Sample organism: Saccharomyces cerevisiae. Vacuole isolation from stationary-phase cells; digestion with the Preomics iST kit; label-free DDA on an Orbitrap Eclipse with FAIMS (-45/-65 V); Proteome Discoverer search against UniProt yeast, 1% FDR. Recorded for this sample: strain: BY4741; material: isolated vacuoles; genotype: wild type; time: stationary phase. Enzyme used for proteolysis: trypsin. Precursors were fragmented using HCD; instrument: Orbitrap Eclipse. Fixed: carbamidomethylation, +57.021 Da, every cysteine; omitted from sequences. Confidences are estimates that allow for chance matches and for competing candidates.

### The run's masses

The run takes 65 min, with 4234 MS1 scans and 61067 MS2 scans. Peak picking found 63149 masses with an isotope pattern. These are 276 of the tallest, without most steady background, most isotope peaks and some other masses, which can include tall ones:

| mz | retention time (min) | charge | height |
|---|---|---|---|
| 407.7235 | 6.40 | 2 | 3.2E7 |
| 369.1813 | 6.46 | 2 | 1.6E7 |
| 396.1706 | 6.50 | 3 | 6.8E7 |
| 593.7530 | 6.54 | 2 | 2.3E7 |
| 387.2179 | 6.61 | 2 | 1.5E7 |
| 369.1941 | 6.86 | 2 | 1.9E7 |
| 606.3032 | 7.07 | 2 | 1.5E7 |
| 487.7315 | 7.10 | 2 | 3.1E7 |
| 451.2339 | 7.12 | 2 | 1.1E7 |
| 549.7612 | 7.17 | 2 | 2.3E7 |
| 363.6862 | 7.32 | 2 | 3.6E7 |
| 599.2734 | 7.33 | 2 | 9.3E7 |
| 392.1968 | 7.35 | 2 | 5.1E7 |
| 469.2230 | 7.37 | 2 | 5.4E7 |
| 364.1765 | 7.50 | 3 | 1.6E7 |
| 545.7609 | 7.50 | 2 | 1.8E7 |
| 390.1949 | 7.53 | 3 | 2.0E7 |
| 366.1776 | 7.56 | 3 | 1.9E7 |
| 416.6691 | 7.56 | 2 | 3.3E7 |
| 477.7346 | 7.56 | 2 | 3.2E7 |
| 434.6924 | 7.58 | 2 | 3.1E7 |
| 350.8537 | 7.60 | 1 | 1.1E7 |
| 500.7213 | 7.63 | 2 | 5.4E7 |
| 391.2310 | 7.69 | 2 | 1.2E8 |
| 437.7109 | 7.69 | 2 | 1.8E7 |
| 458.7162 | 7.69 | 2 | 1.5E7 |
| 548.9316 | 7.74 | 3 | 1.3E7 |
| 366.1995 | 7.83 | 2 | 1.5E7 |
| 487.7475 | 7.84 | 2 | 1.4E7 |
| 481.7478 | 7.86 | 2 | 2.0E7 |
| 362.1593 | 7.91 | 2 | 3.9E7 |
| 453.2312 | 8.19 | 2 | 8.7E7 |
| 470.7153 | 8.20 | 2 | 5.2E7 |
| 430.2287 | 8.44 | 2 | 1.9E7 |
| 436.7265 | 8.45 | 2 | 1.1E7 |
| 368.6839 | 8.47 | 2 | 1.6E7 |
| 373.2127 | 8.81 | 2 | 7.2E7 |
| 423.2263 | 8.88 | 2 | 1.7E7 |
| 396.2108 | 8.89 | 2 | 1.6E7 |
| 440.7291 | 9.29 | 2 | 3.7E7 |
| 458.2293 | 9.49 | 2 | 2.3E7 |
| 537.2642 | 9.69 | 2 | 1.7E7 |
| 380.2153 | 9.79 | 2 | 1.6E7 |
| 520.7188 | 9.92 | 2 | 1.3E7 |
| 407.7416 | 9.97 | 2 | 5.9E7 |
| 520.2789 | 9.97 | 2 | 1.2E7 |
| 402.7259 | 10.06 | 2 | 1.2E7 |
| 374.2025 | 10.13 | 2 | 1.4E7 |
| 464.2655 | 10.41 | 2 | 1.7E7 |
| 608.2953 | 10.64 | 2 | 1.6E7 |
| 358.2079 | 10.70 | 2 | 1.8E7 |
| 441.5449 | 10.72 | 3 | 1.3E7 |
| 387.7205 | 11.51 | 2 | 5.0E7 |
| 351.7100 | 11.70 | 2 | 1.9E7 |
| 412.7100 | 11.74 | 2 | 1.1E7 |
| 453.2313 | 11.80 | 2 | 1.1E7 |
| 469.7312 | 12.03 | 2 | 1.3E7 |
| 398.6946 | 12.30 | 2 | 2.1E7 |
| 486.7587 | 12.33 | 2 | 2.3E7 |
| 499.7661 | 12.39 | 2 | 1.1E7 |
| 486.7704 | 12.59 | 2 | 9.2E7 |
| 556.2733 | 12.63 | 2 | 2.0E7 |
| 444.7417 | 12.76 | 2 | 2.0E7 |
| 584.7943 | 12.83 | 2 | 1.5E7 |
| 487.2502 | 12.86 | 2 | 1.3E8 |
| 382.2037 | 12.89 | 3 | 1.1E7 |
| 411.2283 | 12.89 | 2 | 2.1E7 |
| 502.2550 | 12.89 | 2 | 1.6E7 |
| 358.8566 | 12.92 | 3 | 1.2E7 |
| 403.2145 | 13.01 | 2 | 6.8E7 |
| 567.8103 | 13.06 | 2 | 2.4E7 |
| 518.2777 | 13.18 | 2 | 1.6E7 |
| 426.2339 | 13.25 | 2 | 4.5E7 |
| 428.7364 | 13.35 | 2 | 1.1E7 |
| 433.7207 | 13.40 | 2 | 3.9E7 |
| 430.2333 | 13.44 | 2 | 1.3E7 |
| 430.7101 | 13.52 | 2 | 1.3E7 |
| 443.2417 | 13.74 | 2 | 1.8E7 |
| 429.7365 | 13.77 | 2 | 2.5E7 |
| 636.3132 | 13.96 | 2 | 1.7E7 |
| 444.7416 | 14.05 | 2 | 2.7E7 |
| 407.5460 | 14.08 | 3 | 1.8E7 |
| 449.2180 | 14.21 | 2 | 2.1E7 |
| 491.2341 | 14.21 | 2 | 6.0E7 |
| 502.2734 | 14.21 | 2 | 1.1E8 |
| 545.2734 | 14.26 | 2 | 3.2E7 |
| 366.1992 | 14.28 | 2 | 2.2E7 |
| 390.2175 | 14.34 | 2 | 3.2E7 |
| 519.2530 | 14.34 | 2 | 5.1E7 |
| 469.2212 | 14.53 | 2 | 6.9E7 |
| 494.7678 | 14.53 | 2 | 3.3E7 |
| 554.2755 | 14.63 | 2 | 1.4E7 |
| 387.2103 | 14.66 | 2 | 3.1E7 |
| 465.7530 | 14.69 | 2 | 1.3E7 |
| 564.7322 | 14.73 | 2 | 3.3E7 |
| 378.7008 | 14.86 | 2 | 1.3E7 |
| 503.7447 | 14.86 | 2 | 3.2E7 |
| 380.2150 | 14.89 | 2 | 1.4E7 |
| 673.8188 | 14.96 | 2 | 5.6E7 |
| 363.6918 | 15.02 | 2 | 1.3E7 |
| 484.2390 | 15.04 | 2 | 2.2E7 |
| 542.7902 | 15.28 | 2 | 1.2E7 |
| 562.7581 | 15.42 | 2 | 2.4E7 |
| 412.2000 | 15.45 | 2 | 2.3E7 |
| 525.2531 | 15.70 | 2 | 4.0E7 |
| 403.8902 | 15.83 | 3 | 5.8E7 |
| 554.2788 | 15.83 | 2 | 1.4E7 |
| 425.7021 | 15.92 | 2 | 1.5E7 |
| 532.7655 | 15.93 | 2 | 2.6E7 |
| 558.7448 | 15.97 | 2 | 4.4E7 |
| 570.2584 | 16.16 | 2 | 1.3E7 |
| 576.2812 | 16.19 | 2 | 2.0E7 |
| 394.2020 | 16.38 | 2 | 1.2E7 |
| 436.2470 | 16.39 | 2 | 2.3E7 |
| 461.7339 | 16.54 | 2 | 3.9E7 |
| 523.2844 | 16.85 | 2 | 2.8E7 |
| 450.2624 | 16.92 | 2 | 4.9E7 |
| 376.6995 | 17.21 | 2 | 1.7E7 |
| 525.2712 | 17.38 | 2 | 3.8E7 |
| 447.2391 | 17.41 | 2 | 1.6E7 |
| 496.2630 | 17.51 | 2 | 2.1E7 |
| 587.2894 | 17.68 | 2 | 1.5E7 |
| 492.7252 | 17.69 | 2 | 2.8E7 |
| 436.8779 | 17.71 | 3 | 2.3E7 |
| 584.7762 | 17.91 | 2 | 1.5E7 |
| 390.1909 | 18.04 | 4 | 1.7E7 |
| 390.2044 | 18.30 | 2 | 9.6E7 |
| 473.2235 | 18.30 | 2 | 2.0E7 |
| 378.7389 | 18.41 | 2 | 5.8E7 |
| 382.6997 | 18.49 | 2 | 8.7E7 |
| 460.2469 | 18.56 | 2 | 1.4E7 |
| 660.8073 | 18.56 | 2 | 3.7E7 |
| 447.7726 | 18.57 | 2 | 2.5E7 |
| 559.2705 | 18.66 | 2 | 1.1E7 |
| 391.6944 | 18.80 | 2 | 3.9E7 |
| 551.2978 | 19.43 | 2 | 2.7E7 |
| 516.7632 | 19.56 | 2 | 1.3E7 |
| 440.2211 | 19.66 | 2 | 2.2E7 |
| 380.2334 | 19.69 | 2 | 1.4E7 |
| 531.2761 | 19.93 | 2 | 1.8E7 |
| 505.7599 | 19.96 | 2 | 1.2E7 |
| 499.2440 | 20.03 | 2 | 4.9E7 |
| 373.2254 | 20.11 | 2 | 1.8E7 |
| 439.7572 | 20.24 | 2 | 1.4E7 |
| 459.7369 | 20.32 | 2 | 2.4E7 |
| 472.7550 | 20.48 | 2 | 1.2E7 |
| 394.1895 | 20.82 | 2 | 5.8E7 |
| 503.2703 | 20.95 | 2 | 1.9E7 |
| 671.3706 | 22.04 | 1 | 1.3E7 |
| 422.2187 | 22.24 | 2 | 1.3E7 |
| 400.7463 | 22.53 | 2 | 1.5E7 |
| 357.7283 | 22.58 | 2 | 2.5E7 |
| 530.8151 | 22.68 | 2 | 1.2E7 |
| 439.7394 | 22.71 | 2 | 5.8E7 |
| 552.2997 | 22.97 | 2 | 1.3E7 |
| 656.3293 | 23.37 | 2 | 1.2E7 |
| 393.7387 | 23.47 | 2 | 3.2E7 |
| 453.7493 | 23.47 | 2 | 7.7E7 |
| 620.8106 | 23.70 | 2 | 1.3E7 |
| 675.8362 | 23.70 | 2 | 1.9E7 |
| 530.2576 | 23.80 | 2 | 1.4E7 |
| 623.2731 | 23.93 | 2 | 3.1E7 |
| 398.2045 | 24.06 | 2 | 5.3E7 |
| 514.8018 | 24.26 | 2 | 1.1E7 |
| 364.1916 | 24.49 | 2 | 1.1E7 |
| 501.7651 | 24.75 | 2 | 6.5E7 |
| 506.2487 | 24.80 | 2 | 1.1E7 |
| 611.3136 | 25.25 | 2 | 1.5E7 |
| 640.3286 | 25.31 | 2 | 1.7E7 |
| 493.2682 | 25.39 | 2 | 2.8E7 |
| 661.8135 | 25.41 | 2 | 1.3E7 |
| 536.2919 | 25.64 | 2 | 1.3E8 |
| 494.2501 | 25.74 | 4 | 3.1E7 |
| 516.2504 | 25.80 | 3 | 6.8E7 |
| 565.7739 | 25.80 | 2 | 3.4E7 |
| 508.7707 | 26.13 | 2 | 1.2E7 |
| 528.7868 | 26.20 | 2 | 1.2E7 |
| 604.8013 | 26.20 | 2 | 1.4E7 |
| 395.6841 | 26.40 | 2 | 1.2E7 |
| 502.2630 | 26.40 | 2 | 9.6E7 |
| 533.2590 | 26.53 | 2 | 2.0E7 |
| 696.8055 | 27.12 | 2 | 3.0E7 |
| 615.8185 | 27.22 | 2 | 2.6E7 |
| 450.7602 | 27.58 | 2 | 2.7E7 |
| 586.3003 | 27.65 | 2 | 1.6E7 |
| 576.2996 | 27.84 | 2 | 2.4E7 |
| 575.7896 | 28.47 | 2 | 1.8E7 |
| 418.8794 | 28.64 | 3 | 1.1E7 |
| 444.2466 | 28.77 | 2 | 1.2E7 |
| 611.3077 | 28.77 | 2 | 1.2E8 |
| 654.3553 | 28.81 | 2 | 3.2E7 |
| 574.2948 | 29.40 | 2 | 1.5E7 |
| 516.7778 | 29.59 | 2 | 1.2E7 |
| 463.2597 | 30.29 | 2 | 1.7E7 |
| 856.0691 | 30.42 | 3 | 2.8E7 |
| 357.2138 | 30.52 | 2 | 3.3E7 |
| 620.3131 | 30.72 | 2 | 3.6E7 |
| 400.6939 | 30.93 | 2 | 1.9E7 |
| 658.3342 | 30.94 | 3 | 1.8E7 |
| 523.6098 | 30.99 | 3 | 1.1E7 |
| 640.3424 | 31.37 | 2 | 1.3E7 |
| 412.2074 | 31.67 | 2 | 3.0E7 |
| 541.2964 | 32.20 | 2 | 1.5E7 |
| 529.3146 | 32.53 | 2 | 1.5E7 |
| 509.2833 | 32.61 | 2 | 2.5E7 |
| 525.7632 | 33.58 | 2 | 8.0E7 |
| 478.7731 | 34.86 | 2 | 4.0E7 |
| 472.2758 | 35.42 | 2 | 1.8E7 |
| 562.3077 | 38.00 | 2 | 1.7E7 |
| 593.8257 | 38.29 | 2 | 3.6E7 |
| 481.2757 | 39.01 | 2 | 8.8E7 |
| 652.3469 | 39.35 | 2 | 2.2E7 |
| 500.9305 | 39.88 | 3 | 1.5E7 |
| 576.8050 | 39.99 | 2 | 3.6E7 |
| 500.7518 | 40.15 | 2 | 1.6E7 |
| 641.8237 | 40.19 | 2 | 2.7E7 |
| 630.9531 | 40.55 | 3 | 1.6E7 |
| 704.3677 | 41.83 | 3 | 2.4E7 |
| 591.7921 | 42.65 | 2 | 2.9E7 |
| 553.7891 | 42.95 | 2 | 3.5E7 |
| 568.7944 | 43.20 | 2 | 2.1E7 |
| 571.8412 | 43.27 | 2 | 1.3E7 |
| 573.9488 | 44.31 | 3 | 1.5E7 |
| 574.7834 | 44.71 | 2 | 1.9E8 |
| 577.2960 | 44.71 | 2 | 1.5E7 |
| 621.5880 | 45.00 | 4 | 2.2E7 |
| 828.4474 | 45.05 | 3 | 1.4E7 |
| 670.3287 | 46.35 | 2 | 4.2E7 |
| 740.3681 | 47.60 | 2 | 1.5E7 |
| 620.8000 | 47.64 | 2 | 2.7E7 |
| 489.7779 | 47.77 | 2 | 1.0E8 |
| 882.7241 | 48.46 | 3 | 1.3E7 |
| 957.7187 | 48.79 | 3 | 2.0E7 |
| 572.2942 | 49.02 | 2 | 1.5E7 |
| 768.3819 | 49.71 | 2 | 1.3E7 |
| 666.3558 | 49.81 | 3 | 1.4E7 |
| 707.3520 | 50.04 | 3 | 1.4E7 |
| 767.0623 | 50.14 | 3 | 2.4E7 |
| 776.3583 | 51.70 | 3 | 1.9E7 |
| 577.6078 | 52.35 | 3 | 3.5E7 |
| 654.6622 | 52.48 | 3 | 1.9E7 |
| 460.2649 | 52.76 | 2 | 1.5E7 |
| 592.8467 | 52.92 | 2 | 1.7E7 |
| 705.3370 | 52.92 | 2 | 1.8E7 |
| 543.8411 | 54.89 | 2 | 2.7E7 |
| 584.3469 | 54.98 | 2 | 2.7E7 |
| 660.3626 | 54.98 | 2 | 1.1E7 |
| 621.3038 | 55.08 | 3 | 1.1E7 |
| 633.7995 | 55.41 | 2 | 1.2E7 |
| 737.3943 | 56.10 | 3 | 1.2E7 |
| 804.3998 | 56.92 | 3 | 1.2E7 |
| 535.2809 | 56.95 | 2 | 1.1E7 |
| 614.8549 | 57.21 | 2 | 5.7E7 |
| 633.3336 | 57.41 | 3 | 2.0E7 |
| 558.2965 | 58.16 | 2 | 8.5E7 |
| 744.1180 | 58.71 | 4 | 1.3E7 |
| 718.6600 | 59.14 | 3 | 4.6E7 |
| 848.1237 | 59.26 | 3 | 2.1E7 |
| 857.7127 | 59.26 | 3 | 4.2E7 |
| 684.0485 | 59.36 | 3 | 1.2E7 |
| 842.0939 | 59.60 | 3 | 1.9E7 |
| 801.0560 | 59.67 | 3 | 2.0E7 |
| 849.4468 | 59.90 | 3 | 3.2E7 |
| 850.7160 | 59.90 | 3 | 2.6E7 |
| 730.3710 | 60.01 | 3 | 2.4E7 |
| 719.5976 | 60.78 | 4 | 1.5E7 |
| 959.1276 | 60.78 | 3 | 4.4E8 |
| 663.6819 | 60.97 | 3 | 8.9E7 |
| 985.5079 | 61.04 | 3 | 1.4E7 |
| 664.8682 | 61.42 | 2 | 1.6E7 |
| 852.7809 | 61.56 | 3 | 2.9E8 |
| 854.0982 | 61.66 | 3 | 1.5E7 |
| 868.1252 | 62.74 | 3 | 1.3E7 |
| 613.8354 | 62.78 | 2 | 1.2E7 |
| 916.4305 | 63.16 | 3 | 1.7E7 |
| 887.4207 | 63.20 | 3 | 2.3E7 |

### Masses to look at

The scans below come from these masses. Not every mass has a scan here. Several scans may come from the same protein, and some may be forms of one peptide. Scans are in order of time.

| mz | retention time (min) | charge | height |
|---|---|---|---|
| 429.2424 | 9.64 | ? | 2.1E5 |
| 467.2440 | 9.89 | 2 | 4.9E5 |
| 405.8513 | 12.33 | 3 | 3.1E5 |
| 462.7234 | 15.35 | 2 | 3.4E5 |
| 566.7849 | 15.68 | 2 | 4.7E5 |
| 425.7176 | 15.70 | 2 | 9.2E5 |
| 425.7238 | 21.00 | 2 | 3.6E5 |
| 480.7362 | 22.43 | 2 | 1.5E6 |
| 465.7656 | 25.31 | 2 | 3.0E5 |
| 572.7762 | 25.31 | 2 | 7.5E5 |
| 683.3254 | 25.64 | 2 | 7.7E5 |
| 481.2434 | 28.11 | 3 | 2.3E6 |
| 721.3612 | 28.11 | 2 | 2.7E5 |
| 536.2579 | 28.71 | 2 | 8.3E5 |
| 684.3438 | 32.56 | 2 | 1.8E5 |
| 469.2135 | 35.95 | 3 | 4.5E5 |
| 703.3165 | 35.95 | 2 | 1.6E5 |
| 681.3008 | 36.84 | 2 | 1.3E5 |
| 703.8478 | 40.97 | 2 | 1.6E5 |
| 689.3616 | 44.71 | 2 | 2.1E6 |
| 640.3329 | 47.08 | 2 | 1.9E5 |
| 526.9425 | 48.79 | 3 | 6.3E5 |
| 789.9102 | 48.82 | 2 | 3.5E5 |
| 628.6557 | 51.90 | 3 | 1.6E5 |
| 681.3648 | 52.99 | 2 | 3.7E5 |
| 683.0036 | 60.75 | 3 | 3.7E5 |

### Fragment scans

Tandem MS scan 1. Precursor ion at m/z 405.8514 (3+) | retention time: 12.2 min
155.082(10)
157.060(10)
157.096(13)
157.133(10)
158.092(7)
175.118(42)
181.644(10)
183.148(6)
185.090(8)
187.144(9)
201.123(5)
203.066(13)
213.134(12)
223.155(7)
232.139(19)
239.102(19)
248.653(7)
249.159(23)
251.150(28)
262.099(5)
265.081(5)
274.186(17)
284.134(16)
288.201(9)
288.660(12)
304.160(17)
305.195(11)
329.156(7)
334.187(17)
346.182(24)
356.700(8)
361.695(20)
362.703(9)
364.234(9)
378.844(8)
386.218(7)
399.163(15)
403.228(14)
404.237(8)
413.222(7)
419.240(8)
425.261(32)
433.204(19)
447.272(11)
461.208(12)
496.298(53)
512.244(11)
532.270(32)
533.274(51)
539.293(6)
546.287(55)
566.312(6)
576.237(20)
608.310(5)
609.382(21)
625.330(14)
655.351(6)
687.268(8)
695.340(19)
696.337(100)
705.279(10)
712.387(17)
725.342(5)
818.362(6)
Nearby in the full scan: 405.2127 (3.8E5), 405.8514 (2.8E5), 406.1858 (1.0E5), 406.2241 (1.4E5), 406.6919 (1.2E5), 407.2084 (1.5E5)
Rank 1: M(+15.99)LHLEDDNGR, probability 0.90
Ions assigned: 175.12 y1, 346.18 y3, 576.24 y5, 232.14 y2, 334.19 b3-CH4SO, 461.21 y4, 447.27 b4-CH4SO, 705.28 y6, 687.27 y6-H2O, 329.16 y3-NH3, 158.09 y1-NH3, 818.36 y7

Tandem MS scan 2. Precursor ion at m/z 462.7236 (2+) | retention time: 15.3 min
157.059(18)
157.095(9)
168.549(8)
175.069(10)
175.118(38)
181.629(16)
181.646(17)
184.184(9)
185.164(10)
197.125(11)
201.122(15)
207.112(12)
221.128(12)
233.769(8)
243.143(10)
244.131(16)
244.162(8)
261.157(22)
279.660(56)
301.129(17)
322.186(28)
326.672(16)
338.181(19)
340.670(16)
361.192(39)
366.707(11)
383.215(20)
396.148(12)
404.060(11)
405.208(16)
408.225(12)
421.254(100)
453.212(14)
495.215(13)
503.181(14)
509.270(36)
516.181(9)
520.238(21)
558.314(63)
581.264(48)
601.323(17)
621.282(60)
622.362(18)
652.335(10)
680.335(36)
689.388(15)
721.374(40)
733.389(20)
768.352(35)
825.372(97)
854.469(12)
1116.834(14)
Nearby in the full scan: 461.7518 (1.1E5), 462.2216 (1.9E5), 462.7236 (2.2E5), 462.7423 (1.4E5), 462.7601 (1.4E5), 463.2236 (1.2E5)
Rank 1: VGFTDTER, probability 0.99
Ions assigned: 825.37 y7, 621.28 b6, 175.12 y1, 768.35 y6, 520.24 b5, 405.21 b4, 157.10 b2

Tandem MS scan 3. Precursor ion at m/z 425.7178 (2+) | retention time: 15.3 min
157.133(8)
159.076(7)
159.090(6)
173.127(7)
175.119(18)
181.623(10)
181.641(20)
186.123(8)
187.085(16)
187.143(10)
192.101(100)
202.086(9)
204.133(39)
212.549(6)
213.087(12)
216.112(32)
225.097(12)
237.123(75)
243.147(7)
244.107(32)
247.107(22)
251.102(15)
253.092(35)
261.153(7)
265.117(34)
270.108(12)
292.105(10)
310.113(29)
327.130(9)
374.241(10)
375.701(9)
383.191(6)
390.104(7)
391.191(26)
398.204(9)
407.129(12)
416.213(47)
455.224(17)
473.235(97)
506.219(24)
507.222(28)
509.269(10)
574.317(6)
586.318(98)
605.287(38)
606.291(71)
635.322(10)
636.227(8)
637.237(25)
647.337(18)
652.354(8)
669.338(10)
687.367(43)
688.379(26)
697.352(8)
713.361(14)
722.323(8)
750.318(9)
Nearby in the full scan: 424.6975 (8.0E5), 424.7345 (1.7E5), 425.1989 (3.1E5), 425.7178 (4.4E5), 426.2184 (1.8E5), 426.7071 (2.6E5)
Rank 1: YTLGPDGK, probability 0.99
Ions assigned: 586.32 y6, 473.24 y5, 237.12 y5++, 416.21 y4, 687.37 y7, 204.13 y2, 265.12 b2, 247.11 b2-H2O, 455.22 y5-H2O, 270.11 GPD internal, 327.13 GPDG internal, 398.20 y4-H2O, 186.12 y2-H2O, 383.19 LGPD internal

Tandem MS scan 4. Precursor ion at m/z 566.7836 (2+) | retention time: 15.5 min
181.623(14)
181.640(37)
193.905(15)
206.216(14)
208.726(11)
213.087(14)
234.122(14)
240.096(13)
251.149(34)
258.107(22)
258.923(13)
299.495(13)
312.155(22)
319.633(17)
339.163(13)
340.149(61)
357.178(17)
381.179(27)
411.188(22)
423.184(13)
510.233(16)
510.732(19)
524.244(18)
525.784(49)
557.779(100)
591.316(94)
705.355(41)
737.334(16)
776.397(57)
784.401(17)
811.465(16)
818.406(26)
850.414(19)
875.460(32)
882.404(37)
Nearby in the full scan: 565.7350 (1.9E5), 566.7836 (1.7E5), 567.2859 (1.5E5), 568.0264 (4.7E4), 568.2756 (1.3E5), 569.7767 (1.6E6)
Rank 1: QEVANPIM(+15.99)SK, probability 0.99
Ions assigned: 557.78 prec-H2O++, 591.32 y5, 340.15 b3-NH3, 776.40 y7, 705.36 y6, 882.40 b8-NH3, 875.46 y8, 381.18 y3, 411.19 b4-NH3, 258.11 b2, 524.24 b5-H2O, 357.18 b3, 811.47 y8-CH4SO, 240.10 b2-H2O, 339.16 b3-H2O

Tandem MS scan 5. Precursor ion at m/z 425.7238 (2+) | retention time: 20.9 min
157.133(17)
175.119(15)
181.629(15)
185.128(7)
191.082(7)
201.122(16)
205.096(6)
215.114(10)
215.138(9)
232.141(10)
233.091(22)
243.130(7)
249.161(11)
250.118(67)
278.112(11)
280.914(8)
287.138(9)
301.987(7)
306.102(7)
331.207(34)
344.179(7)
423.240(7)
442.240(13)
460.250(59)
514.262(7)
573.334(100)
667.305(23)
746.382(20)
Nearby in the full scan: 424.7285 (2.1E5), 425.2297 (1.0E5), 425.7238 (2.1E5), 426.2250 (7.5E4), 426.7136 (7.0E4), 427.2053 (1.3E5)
Rank 1: NYLEVGR, probability 0.99
Ions assigned: 573.33 y5, 250.12 a2, 460.25 y4, 331.21 y3, 175.12 y1, 442.24 y4-H2O, 278.11 b2, 232.14 y2, 215.11 y2-NH3

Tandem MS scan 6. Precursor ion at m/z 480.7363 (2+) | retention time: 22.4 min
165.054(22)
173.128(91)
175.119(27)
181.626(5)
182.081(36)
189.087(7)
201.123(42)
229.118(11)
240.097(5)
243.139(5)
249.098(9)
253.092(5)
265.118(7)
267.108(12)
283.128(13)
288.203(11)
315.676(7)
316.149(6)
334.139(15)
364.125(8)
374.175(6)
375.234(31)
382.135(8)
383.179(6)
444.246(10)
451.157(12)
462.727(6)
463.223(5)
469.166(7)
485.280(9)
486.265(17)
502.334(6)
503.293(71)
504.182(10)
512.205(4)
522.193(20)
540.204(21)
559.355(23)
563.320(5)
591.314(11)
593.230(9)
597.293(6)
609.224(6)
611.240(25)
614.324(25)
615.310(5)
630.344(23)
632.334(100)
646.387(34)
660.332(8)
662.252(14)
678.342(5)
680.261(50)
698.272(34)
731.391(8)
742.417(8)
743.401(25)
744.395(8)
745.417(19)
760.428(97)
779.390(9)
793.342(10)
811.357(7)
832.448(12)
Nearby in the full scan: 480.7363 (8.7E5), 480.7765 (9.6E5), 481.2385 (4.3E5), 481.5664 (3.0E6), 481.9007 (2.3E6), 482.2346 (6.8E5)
Rank 1: KSEVFSTY, probability 0.60
Ions assigned: 182.08 y1, 283.13 y2, 591.31 b5, 444.25 b4, 779.39 b7, 660.33 b6-H2O, 265.12 y2-H2O, 678.34 b6, 563.32 a5

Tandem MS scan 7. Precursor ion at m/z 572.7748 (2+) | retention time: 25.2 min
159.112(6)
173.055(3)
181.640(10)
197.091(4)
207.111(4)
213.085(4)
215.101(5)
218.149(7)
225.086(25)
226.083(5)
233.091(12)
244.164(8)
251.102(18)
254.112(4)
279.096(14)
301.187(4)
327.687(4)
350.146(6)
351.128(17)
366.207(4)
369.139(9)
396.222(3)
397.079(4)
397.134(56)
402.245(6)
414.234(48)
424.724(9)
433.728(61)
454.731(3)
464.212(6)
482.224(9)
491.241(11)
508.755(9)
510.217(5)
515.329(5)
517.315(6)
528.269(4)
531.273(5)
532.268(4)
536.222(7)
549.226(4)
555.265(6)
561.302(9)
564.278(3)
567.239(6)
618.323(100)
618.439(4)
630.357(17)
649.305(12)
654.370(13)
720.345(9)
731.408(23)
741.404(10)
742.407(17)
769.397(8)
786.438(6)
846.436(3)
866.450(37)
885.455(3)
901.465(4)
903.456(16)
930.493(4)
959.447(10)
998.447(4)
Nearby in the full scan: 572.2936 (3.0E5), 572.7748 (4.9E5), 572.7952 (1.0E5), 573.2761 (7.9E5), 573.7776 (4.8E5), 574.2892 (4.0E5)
Rank 1: YDPDHWIAK, probability 0.99
Ions assigned: 433.73 y7++, 866.45 y7, 251.10 a2, 279.10 b2, 654.37 y5, 649.31 PDHWI internal, 491.24 y8++, 424.72 y7-H2O++, 720.35 PDHWIA internal, 769.40 y6, 536.22 PDHW internal, 218.15 y2, 350.15 PDH internal, 517.32 y4, 327.69 y5++

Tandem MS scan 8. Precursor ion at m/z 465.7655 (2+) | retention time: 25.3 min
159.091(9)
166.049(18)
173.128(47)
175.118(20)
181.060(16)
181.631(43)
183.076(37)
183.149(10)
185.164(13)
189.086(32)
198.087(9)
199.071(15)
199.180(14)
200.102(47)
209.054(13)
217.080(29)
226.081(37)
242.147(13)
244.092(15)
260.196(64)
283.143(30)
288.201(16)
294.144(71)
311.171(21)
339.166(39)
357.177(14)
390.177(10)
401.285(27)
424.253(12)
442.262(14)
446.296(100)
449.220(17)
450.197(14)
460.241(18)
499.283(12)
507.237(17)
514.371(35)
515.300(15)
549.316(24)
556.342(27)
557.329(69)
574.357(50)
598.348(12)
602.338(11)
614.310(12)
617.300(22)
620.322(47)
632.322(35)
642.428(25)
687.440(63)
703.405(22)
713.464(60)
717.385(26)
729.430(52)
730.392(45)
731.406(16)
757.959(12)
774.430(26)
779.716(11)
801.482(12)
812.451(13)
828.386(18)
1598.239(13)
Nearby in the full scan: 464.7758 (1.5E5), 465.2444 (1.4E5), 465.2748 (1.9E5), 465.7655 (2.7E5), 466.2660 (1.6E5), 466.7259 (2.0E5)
Rank 1: no peptide assigned

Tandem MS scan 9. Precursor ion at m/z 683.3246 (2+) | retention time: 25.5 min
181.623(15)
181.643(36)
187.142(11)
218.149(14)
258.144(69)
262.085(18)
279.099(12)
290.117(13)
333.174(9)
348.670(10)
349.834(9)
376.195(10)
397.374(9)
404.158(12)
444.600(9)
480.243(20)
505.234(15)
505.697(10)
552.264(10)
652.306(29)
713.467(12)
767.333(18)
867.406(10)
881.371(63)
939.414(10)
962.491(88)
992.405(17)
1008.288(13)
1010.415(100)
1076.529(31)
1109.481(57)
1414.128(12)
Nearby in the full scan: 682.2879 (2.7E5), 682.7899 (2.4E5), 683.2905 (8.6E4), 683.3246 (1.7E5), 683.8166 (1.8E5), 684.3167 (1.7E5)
Rank 1: AAM(+15.99)NPANTVFDAK, probability 0.90
Ions assigned: 962.49 y9, 1076.53 y10, 480.24 y4, 218.15 y2, 290.12 b3, 404.16 b4, 333.17 y3

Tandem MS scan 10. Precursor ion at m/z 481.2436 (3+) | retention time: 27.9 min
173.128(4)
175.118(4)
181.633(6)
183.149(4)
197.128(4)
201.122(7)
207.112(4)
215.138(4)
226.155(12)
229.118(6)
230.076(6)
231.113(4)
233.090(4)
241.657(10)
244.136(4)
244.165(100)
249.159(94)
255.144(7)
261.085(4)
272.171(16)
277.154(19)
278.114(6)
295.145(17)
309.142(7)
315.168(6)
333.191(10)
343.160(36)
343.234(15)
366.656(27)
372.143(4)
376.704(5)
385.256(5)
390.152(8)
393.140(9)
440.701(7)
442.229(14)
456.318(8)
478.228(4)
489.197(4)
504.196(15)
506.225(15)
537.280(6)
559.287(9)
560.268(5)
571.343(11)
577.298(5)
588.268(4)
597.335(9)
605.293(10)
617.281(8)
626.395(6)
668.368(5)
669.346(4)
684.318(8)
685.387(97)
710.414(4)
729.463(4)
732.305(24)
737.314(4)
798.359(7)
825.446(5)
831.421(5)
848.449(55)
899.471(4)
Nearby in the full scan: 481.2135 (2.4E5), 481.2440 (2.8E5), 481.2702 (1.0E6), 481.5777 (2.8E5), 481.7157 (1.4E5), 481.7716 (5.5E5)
Rank 1: DHHNIDIDPLPR, probability 0.99
Ions assigned: 366.66 b6++, 732.31 b6, 272.17 y2, 504.20 b4, 241.66 y4++, 597.34 y5, 390.15 b3, 617.28 b5, 255.14 y2-NH3, 309.14 b5++, 385.26 y3, 825.45 y7, 372.14 b3-H2O, 175.12 y1, 710.41 y6

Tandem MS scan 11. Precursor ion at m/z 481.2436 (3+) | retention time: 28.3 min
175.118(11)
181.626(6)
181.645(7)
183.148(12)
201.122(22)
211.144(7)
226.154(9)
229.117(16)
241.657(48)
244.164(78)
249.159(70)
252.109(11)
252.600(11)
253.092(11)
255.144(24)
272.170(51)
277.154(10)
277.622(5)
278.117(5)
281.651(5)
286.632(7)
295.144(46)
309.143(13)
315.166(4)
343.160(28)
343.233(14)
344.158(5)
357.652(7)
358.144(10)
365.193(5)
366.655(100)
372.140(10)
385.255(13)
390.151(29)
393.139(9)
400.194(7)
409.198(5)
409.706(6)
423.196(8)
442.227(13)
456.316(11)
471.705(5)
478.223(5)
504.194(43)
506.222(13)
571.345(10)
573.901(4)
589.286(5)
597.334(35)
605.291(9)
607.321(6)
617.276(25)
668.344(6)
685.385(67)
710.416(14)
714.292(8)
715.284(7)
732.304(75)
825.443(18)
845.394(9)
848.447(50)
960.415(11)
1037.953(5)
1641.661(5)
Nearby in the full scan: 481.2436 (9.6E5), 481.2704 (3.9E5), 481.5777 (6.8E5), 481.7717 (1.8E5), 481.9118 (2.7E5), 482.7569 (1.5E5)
Same precursor as scan 10 and at about the same time. Shared peaks include scan 10's b6++, y1, y2, y3, y4++, y5, y6 and y7.
Rank 1: DHHNIDIDPLPR, probability 0.99
Ions assigned: 366.66 b6++, 732.30 b6, 272.17 y2, 241.66 y4++, 504.19 b4, 597.33 y5, 390.15 b3, 343.16 NID internal, 617.28 b5, 255.14 y2-NH3, 201.12 ID-CO internal, 825.44 y7, 229.12 ID internal, 710.42 y6, 309.14 b5++, 385.26 y3, 183.15 PL-CO internal, 960.42 b8, 253.09 b2, 252.60 b4++, 175.12 y1, 252.11 HN internal, 372.14 b3-H2O, 358.14 b6-NH3++, 845.39 b7, 714.29 b6-H2O, 423.20 b7++, 211.14 PL internal, 357.65 b6-H2O++, 471.71 b8-H2O++, 589.29 a5, 365.19 HNI internal

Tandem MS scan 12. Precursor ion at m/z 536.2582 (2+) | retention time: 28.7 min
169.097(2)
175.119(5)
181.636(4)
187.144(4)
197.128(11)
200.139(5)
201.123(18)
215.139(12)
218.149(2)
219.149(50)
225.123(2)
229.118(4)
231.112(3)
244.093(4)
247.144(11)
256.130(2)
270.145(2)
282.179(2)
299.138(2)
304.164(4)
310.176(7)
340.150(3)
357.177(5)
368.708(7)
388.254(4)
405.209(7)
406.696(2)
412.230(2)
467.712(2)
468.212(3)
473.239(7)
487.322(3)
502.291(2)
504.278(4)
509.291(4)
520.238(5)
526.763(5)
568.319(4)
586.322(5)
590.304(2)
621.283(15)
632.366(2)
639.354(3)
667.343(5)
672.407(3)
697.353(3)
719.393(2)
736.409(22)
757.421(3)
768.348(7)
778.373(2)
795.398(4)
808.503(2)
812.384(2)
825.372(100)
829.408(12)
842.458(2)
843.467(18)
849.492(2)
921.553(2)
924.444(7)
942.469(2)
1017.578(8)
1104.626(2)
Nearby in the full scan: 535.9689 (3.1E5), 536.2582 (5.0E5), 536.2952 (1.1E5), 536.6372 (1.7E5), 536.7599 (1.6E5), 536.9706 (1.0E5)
Compared with scan 2, this peptide measures about 147.07 Da heavier. The peaks in common include that scan's y1 and y7. Shifted by that mass: scan 2's b2 to 304.16 (b3 here), b6 to 768.35 (b7 here).
Rank 1: FVGFTDTER, probability 0.99
Ions assigned: 825.37 y7, 219.15 a2, 621.28 y5, 247.14 b2, 924.44 y8, 768.35 b7, 405.21 y3, 175.12 y1, 520.24 y4, 304.16 b3

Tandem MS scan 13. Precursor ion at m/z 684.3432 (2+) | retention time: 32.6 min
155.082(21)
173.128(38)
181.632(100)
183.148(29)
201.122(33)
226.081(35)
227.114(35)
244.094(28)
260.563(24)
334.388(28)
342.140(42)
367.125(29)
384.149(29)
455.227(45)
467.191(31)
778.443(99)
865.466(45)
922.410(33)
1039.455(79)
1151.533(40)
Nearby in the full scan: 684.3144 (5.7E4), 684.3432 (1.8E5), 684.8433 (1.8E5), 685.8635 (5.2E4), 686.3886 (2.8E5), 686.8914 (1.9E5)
Rank 1: ENGTTSPIIIDAH, probability 0.99
Ions assigned: 778.44 y7, 865.47 y8, 455.23 y4, 342.14 y3, 227.11 y2, 226.08 b2-H2O, 384.15 b4-H2O, 244.09 b2

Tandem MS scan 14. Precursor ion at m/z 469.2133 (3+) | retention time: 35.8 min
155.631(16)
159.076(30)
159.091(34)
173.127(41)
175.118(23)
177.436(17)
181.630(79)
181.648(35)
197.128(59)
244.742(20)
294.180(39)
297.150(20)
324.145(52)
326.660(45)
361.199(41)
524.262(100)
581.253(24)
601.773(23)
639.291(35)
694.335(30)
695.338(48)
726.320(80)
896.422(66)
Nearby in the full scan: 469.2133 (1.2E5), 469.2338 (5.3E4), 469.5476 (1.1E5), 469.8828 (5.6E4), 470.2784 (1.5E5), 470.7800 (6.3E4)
Rank 1: GEWHAVSDYWR, probability 0.99
Ions assigned: 524.26 y3, 726.32 y5, 896.42 y7, 324.15 WH internal, 361.20 y2, 639.29 y4, 159.09 imm. W, 159.08 a2, 581.25 b5, 175.12 y1, 601.77 y9-NH3++

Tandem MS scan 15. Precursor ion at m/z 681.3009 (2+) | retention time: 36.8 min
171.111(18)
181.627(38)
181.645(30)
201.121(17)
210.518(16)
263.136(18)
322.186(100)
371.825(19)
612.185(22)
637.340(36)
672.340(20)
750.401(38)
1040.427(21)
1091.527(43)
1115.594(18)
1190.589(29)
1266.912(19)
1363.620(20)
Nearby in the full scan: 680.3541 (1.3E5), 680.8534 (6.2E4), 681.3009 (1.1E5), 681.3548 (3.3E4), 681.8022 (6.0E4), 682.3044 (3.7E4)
Rank 1: DDEDHLSIDFR, probability 0.90
Ions assigned: 322.19 y2, 750.40 y6, 637.34 y5, 612.19 b5, 1040.43 b9, 201.12 LS internal

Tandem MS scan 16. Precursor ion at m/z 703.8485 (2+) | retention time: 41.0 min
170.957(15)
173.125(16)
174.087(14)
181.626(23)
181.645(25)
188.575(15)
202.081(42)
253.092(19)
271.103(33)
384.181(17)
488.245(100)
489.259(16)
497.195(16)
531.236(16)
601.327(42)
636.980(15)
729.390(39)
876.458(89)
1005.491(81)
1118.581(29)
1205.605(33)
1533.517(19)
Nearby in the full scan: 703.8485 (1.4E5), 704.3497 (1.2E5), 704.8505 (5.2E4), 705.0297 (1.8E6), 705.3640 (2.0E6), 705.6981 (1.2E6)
Rank 1: NSSLEFQLPESR, probability 0.99
Ions assigned: 488.25 y4, 876.46 y7, 1005.49 y8, 601.33 y5, 202.08 b2, 729.39 y6, 1205.61 y10, 271.10 b3-H2O, 1118.58 y9, 384.18 b4-H2O, 531.24 b5, 174.09 a2

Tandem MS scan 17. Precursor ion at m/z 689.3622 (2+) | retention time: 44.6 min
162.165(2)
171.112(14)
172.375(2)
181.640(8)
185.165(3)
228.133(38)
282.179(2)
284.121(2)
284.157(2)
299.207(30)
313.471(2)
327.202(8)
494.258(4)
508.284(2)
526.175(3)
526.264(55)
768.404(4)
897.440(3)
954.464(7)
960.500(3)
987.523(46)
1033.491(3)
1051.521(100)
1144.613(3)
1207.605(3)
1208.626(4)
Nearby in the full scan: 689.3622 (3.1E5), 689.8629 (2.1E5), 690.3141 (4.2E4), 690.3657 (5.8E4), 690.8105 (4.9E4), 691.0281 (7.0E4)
Rank 1: AVGVPGELM(+15.99)GLYR, probability 0.99
Ions assigned: 1051.52 y9, 526.26 y9++, 987.52 y9-CH4SO, 228.13 b3, 299.21 a4, 171.11 b2, 327.20 b4, 954.46 y8, 768.40 y6, 1207.61 y11, 897.44 y7, 508.28 y4, 284.12 PGE internal

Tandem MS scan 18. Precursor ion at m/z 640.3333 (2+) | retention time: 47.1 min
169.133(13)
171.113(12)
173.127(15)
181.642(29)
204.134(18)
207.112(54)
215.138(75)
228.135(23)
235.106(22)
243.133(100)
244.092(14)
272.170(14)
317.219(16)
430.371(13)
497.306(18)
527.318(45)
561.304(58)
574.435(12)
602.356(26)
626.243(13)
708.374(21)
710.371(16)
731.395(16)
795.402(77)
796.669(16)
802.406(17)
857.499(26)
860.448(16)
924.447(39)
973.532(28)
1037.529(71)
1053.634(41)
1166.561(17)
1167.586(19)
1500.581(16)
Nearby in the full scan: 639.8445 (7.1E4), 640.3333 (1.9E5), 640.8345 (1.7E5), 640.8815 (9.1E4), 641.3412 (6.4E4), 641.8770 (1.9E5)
Rank 1: IELESFPM(+15.99)IGK, probability 0.99
Ions assigned: 243.13 b2, 795.40 y7, 215.14 a2, 1037.53 y9, 561.30 y5, 207.11 SF-CO internal, 924.45 y8, 973.53 y9-CH4SO, 235.11 SF internal, 708.37 y6, 497.31 y5-CH4SO, 204.13 y2, 1166.56 y10, 860.45 y8-CH4SO, 317.22 y3, 171.11 IG internal

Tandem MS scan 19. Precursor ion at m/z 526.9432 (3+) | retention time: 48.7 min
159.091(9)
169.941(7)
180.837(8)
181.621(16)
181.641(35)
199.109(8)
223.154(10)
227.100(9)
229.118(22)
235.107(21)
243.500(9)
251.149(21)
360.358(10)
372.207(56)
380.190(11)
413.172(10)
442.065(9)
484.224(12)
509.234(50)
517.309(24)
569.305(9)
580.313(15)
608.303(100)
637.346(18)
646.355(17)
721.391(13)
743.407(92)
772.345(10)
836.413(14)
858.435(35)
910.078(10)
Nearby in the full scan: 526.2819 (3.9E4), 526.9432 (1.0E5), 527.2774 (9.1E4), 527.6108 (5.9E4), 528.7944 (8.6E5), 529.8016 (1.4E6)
Rank 1: HIEEVLDPEWALK, probability 0.99
Ions assigned: 608.30 b5, 743.41 y6, 372.21 y6++, 509.23 b4, 858.44 y7, 517.31 y4, 229.12 EV internal, 251.15 b2, 646.36 y5, 836.41 b7, 721.39 b6, 380.19 b3, 223.15 a2, 159.09 imm. W

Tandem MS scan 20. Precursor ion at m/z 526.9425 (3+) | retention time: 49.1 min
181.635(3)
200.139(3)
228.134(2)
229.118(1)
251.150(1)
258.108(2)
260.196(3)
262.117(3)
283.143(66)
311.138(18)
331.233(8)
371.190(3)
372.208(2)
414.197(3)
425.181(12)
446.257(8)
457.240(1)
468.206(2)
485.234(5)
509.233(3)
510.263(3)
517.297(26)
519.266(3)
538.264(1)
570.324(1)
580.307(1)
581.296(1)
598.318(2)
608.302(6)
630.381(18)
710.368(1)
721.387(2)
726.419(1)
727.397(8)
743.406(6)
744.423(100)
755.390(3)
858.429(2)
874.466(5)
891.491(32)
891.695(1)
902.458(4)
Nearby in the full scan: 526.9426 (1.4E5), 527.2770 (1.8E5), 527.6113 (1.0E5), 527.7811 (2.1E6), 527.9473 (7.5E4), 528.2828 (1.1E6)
The same precursor as scan 19 and at about the same time. Shared peaks include that scan's b2, b4, b5, b6, y6, y6++ and y7.
Rank 1: HIEEVLDPEWALK, probability 0.90
Ions assigned: 331.23 y3, 608.30 b5, 743.41 y6, 509.23 b4, 260.20 y2, 372.21 y6++, 858.43 y7, 721.39 b6, 580.31 a5, 251.15 b2

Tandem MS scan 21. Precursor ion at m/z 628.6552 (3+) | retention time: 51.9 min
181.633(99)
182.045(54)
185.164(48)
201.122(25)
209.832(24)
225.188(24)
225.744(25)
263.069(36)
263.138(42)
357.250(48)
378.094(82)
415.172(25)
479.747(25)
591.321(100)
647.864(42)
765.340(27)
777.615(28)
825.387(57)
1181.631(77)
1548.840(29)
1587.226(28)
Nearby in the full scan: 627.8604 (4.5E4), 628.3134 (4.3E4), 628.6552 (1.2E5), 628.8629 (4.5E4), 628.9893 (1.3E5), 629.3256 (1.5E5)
Rank 1: DM(+15.99)DIVIPDVNYHVPIK, probability 0.90
Ions assigned: 591.32 y10++, 378.09 b3, 1181.63 y10, 357.25 y3, 647.86 y11++, 263.07 b2, 415.17 NYH internal

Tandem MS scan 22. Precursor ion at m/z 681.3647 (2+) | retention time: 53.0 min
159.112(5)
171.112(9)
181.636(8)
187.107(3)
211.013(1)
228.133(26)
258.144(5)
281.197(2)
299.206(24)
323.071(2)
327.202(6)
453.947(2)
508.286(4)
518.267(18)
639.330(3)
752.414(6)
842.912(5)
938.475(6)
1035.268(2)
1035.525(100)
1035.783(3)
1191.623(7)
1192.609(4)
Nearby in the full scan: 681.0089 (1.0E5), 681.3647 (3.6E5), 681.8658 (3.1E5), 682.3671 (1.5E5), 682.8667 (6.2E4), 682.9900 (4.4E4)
Relative to scan 17, this peptide measures about 16.00 Da lighter. The peaks in common include scan 17's b2, b3, b4 and y4. Moved by the same mass, divided by the ion's charge: that scan's y6 to 752.41, y8 to 938.48, y9 to 1035.53, y9++ to 518.27, y11 to 1191.62.
Rank 1: AVGVPGELMGLYR, probability 0.99
Ions assigned: 1035.53 y9, 228.13 b3, 299.21 a4, 518.27 y9++, 171.11 b2, 1191.62 y11, 938.48 y8, 327.20 b4, 752.41 y6, 508.29 y4, 639.33 y5

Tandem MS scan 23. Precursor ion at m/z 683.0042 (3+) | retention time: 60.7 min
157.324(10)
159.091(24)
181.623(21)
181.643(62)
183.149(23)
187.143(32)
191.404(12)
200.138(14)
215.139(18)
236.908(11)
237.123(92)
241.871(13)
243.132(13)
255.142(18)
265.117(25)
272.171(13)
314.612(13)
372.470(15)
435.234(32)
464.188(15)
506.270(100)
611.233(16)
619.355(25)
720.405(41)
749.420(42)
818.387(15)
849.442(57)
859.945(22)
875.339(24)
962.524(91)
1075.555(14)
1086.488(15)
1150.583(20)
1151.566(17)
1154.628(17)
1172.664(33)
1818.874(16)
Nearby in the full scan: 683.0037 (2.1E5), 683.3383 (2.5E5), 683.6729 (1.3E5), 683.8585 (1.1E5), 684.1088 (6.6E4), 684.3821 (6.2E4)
Rank 1: TYWYNM(+15.99)PILETIAYPR, probability 0.99
Ions assigned: 506.27 y4, 237.12 a2, 962.52 y8, 849.44 y7, 720.41 y6, 1172.66 y10, 187.14 TI-CO internal, 435.23 y3, 619.36 y5, 265.12 b2, 875.34 b6, 159.09 imm. W, 215.14 TI internal, 255.14 y2-NH3, 464.19 WYN internal, 272.17 y2, 243.13 LE internal

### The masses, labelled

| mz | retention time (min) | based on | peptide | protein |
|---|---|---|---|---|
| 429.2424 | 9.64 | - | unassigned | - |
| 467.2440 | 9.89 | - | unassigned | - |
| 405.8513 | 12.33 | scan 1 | M(+15.99)LHLEDDNGR | VLD1 |
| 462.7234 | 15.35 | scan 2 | VGFTDTER | SSA2 |
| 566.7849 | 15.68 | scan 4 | QEVANPIM(+15.99)SK | SSA2 |
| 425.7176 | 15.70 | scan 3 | YTLGPDGK | NOP10 |
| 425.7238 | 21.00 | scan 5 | NYLEVGR | VLD1 |
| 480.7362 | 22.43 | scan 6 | KSEVFSTY (uncertain) | SSA2 (or a close relative), if the peptide is right |
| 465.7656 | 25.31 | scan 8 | unassigned | - |
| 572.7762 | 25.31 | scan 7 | YDPDHWIAK | ECM38 |
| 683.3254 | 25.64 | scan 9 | AAM(+15.99)NPANTVFDAK | SSA2 |
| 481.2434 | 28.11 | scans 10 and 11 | DHHNIDIDPLPR | ECM38 |
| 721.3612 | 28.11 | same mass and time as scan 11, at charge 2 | DHHNIDIDPLPR | ECM38 |
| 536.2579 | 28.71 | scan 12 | FVGFTDTER | SSA2 |
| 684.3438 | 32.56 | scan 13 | ENGTTSPIIIDAH | SEC13 |
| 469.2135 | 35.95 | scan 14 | GEWHAVSDYWR | ECM38 |
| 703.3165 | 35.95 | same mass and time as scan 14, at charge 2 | GEWHAVSDYWR | ECM38 |
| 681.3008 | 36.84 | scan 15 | DDEDHLSIDFR | ECM38 |
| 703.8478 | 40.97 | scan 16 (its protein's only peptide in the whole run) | NSSLEFQLPESR | ARP8 (rests on one peptide) |
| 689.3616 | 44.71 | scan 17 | AVGVPGELM(+15.99)GLYR | ECM38 |
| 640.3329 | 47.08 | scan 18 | IELESFPM(+15.99)IGK | ECM38 |
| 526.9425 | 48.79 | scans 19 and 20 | HIEEVLDPEWALK | ECM38 |
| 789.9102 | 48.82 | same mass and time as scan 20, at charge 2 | HIEEVLDPEWALK | ECM38 |
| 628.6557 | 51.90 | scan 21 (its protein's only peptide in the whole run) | DM(+15.99)DIVIPDVNYHVPIK | DEP1 (rests on one peptide) |
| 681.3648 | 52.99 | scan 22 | AVGVPGELMGLYR | ECM38 |
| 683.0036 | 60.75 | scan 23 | TYWYNM(+15.99)PILETIAYPR | ECM38 |

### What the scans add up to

- Scans 1 and 5: 2 peptides of Vacuole localized DSC protein 1 (VLD1, P40570). These scans cover residues 1-10 and 63-69 of its 242 residues.
- Scans 2, 4, 9 and 12: 4 peptides of Heat shock protein SSA2 (SSA2, P10592). These scans cover residues 39-47, 57-69 and 595-604 of its 639 residues. Scan 6 may belong here too.
- Scans 7, 10, 11, 14, 15, 17, 18, 19, 20, 22 and 23: 8 peptides of Glutathione hydrolase proenzyme (ECM38, Q05902). These scans cover residues 80-91, 167-177, 202-214, 305-313, 423-435, 577-592, 602-612 and 642-652 of its 660 residues.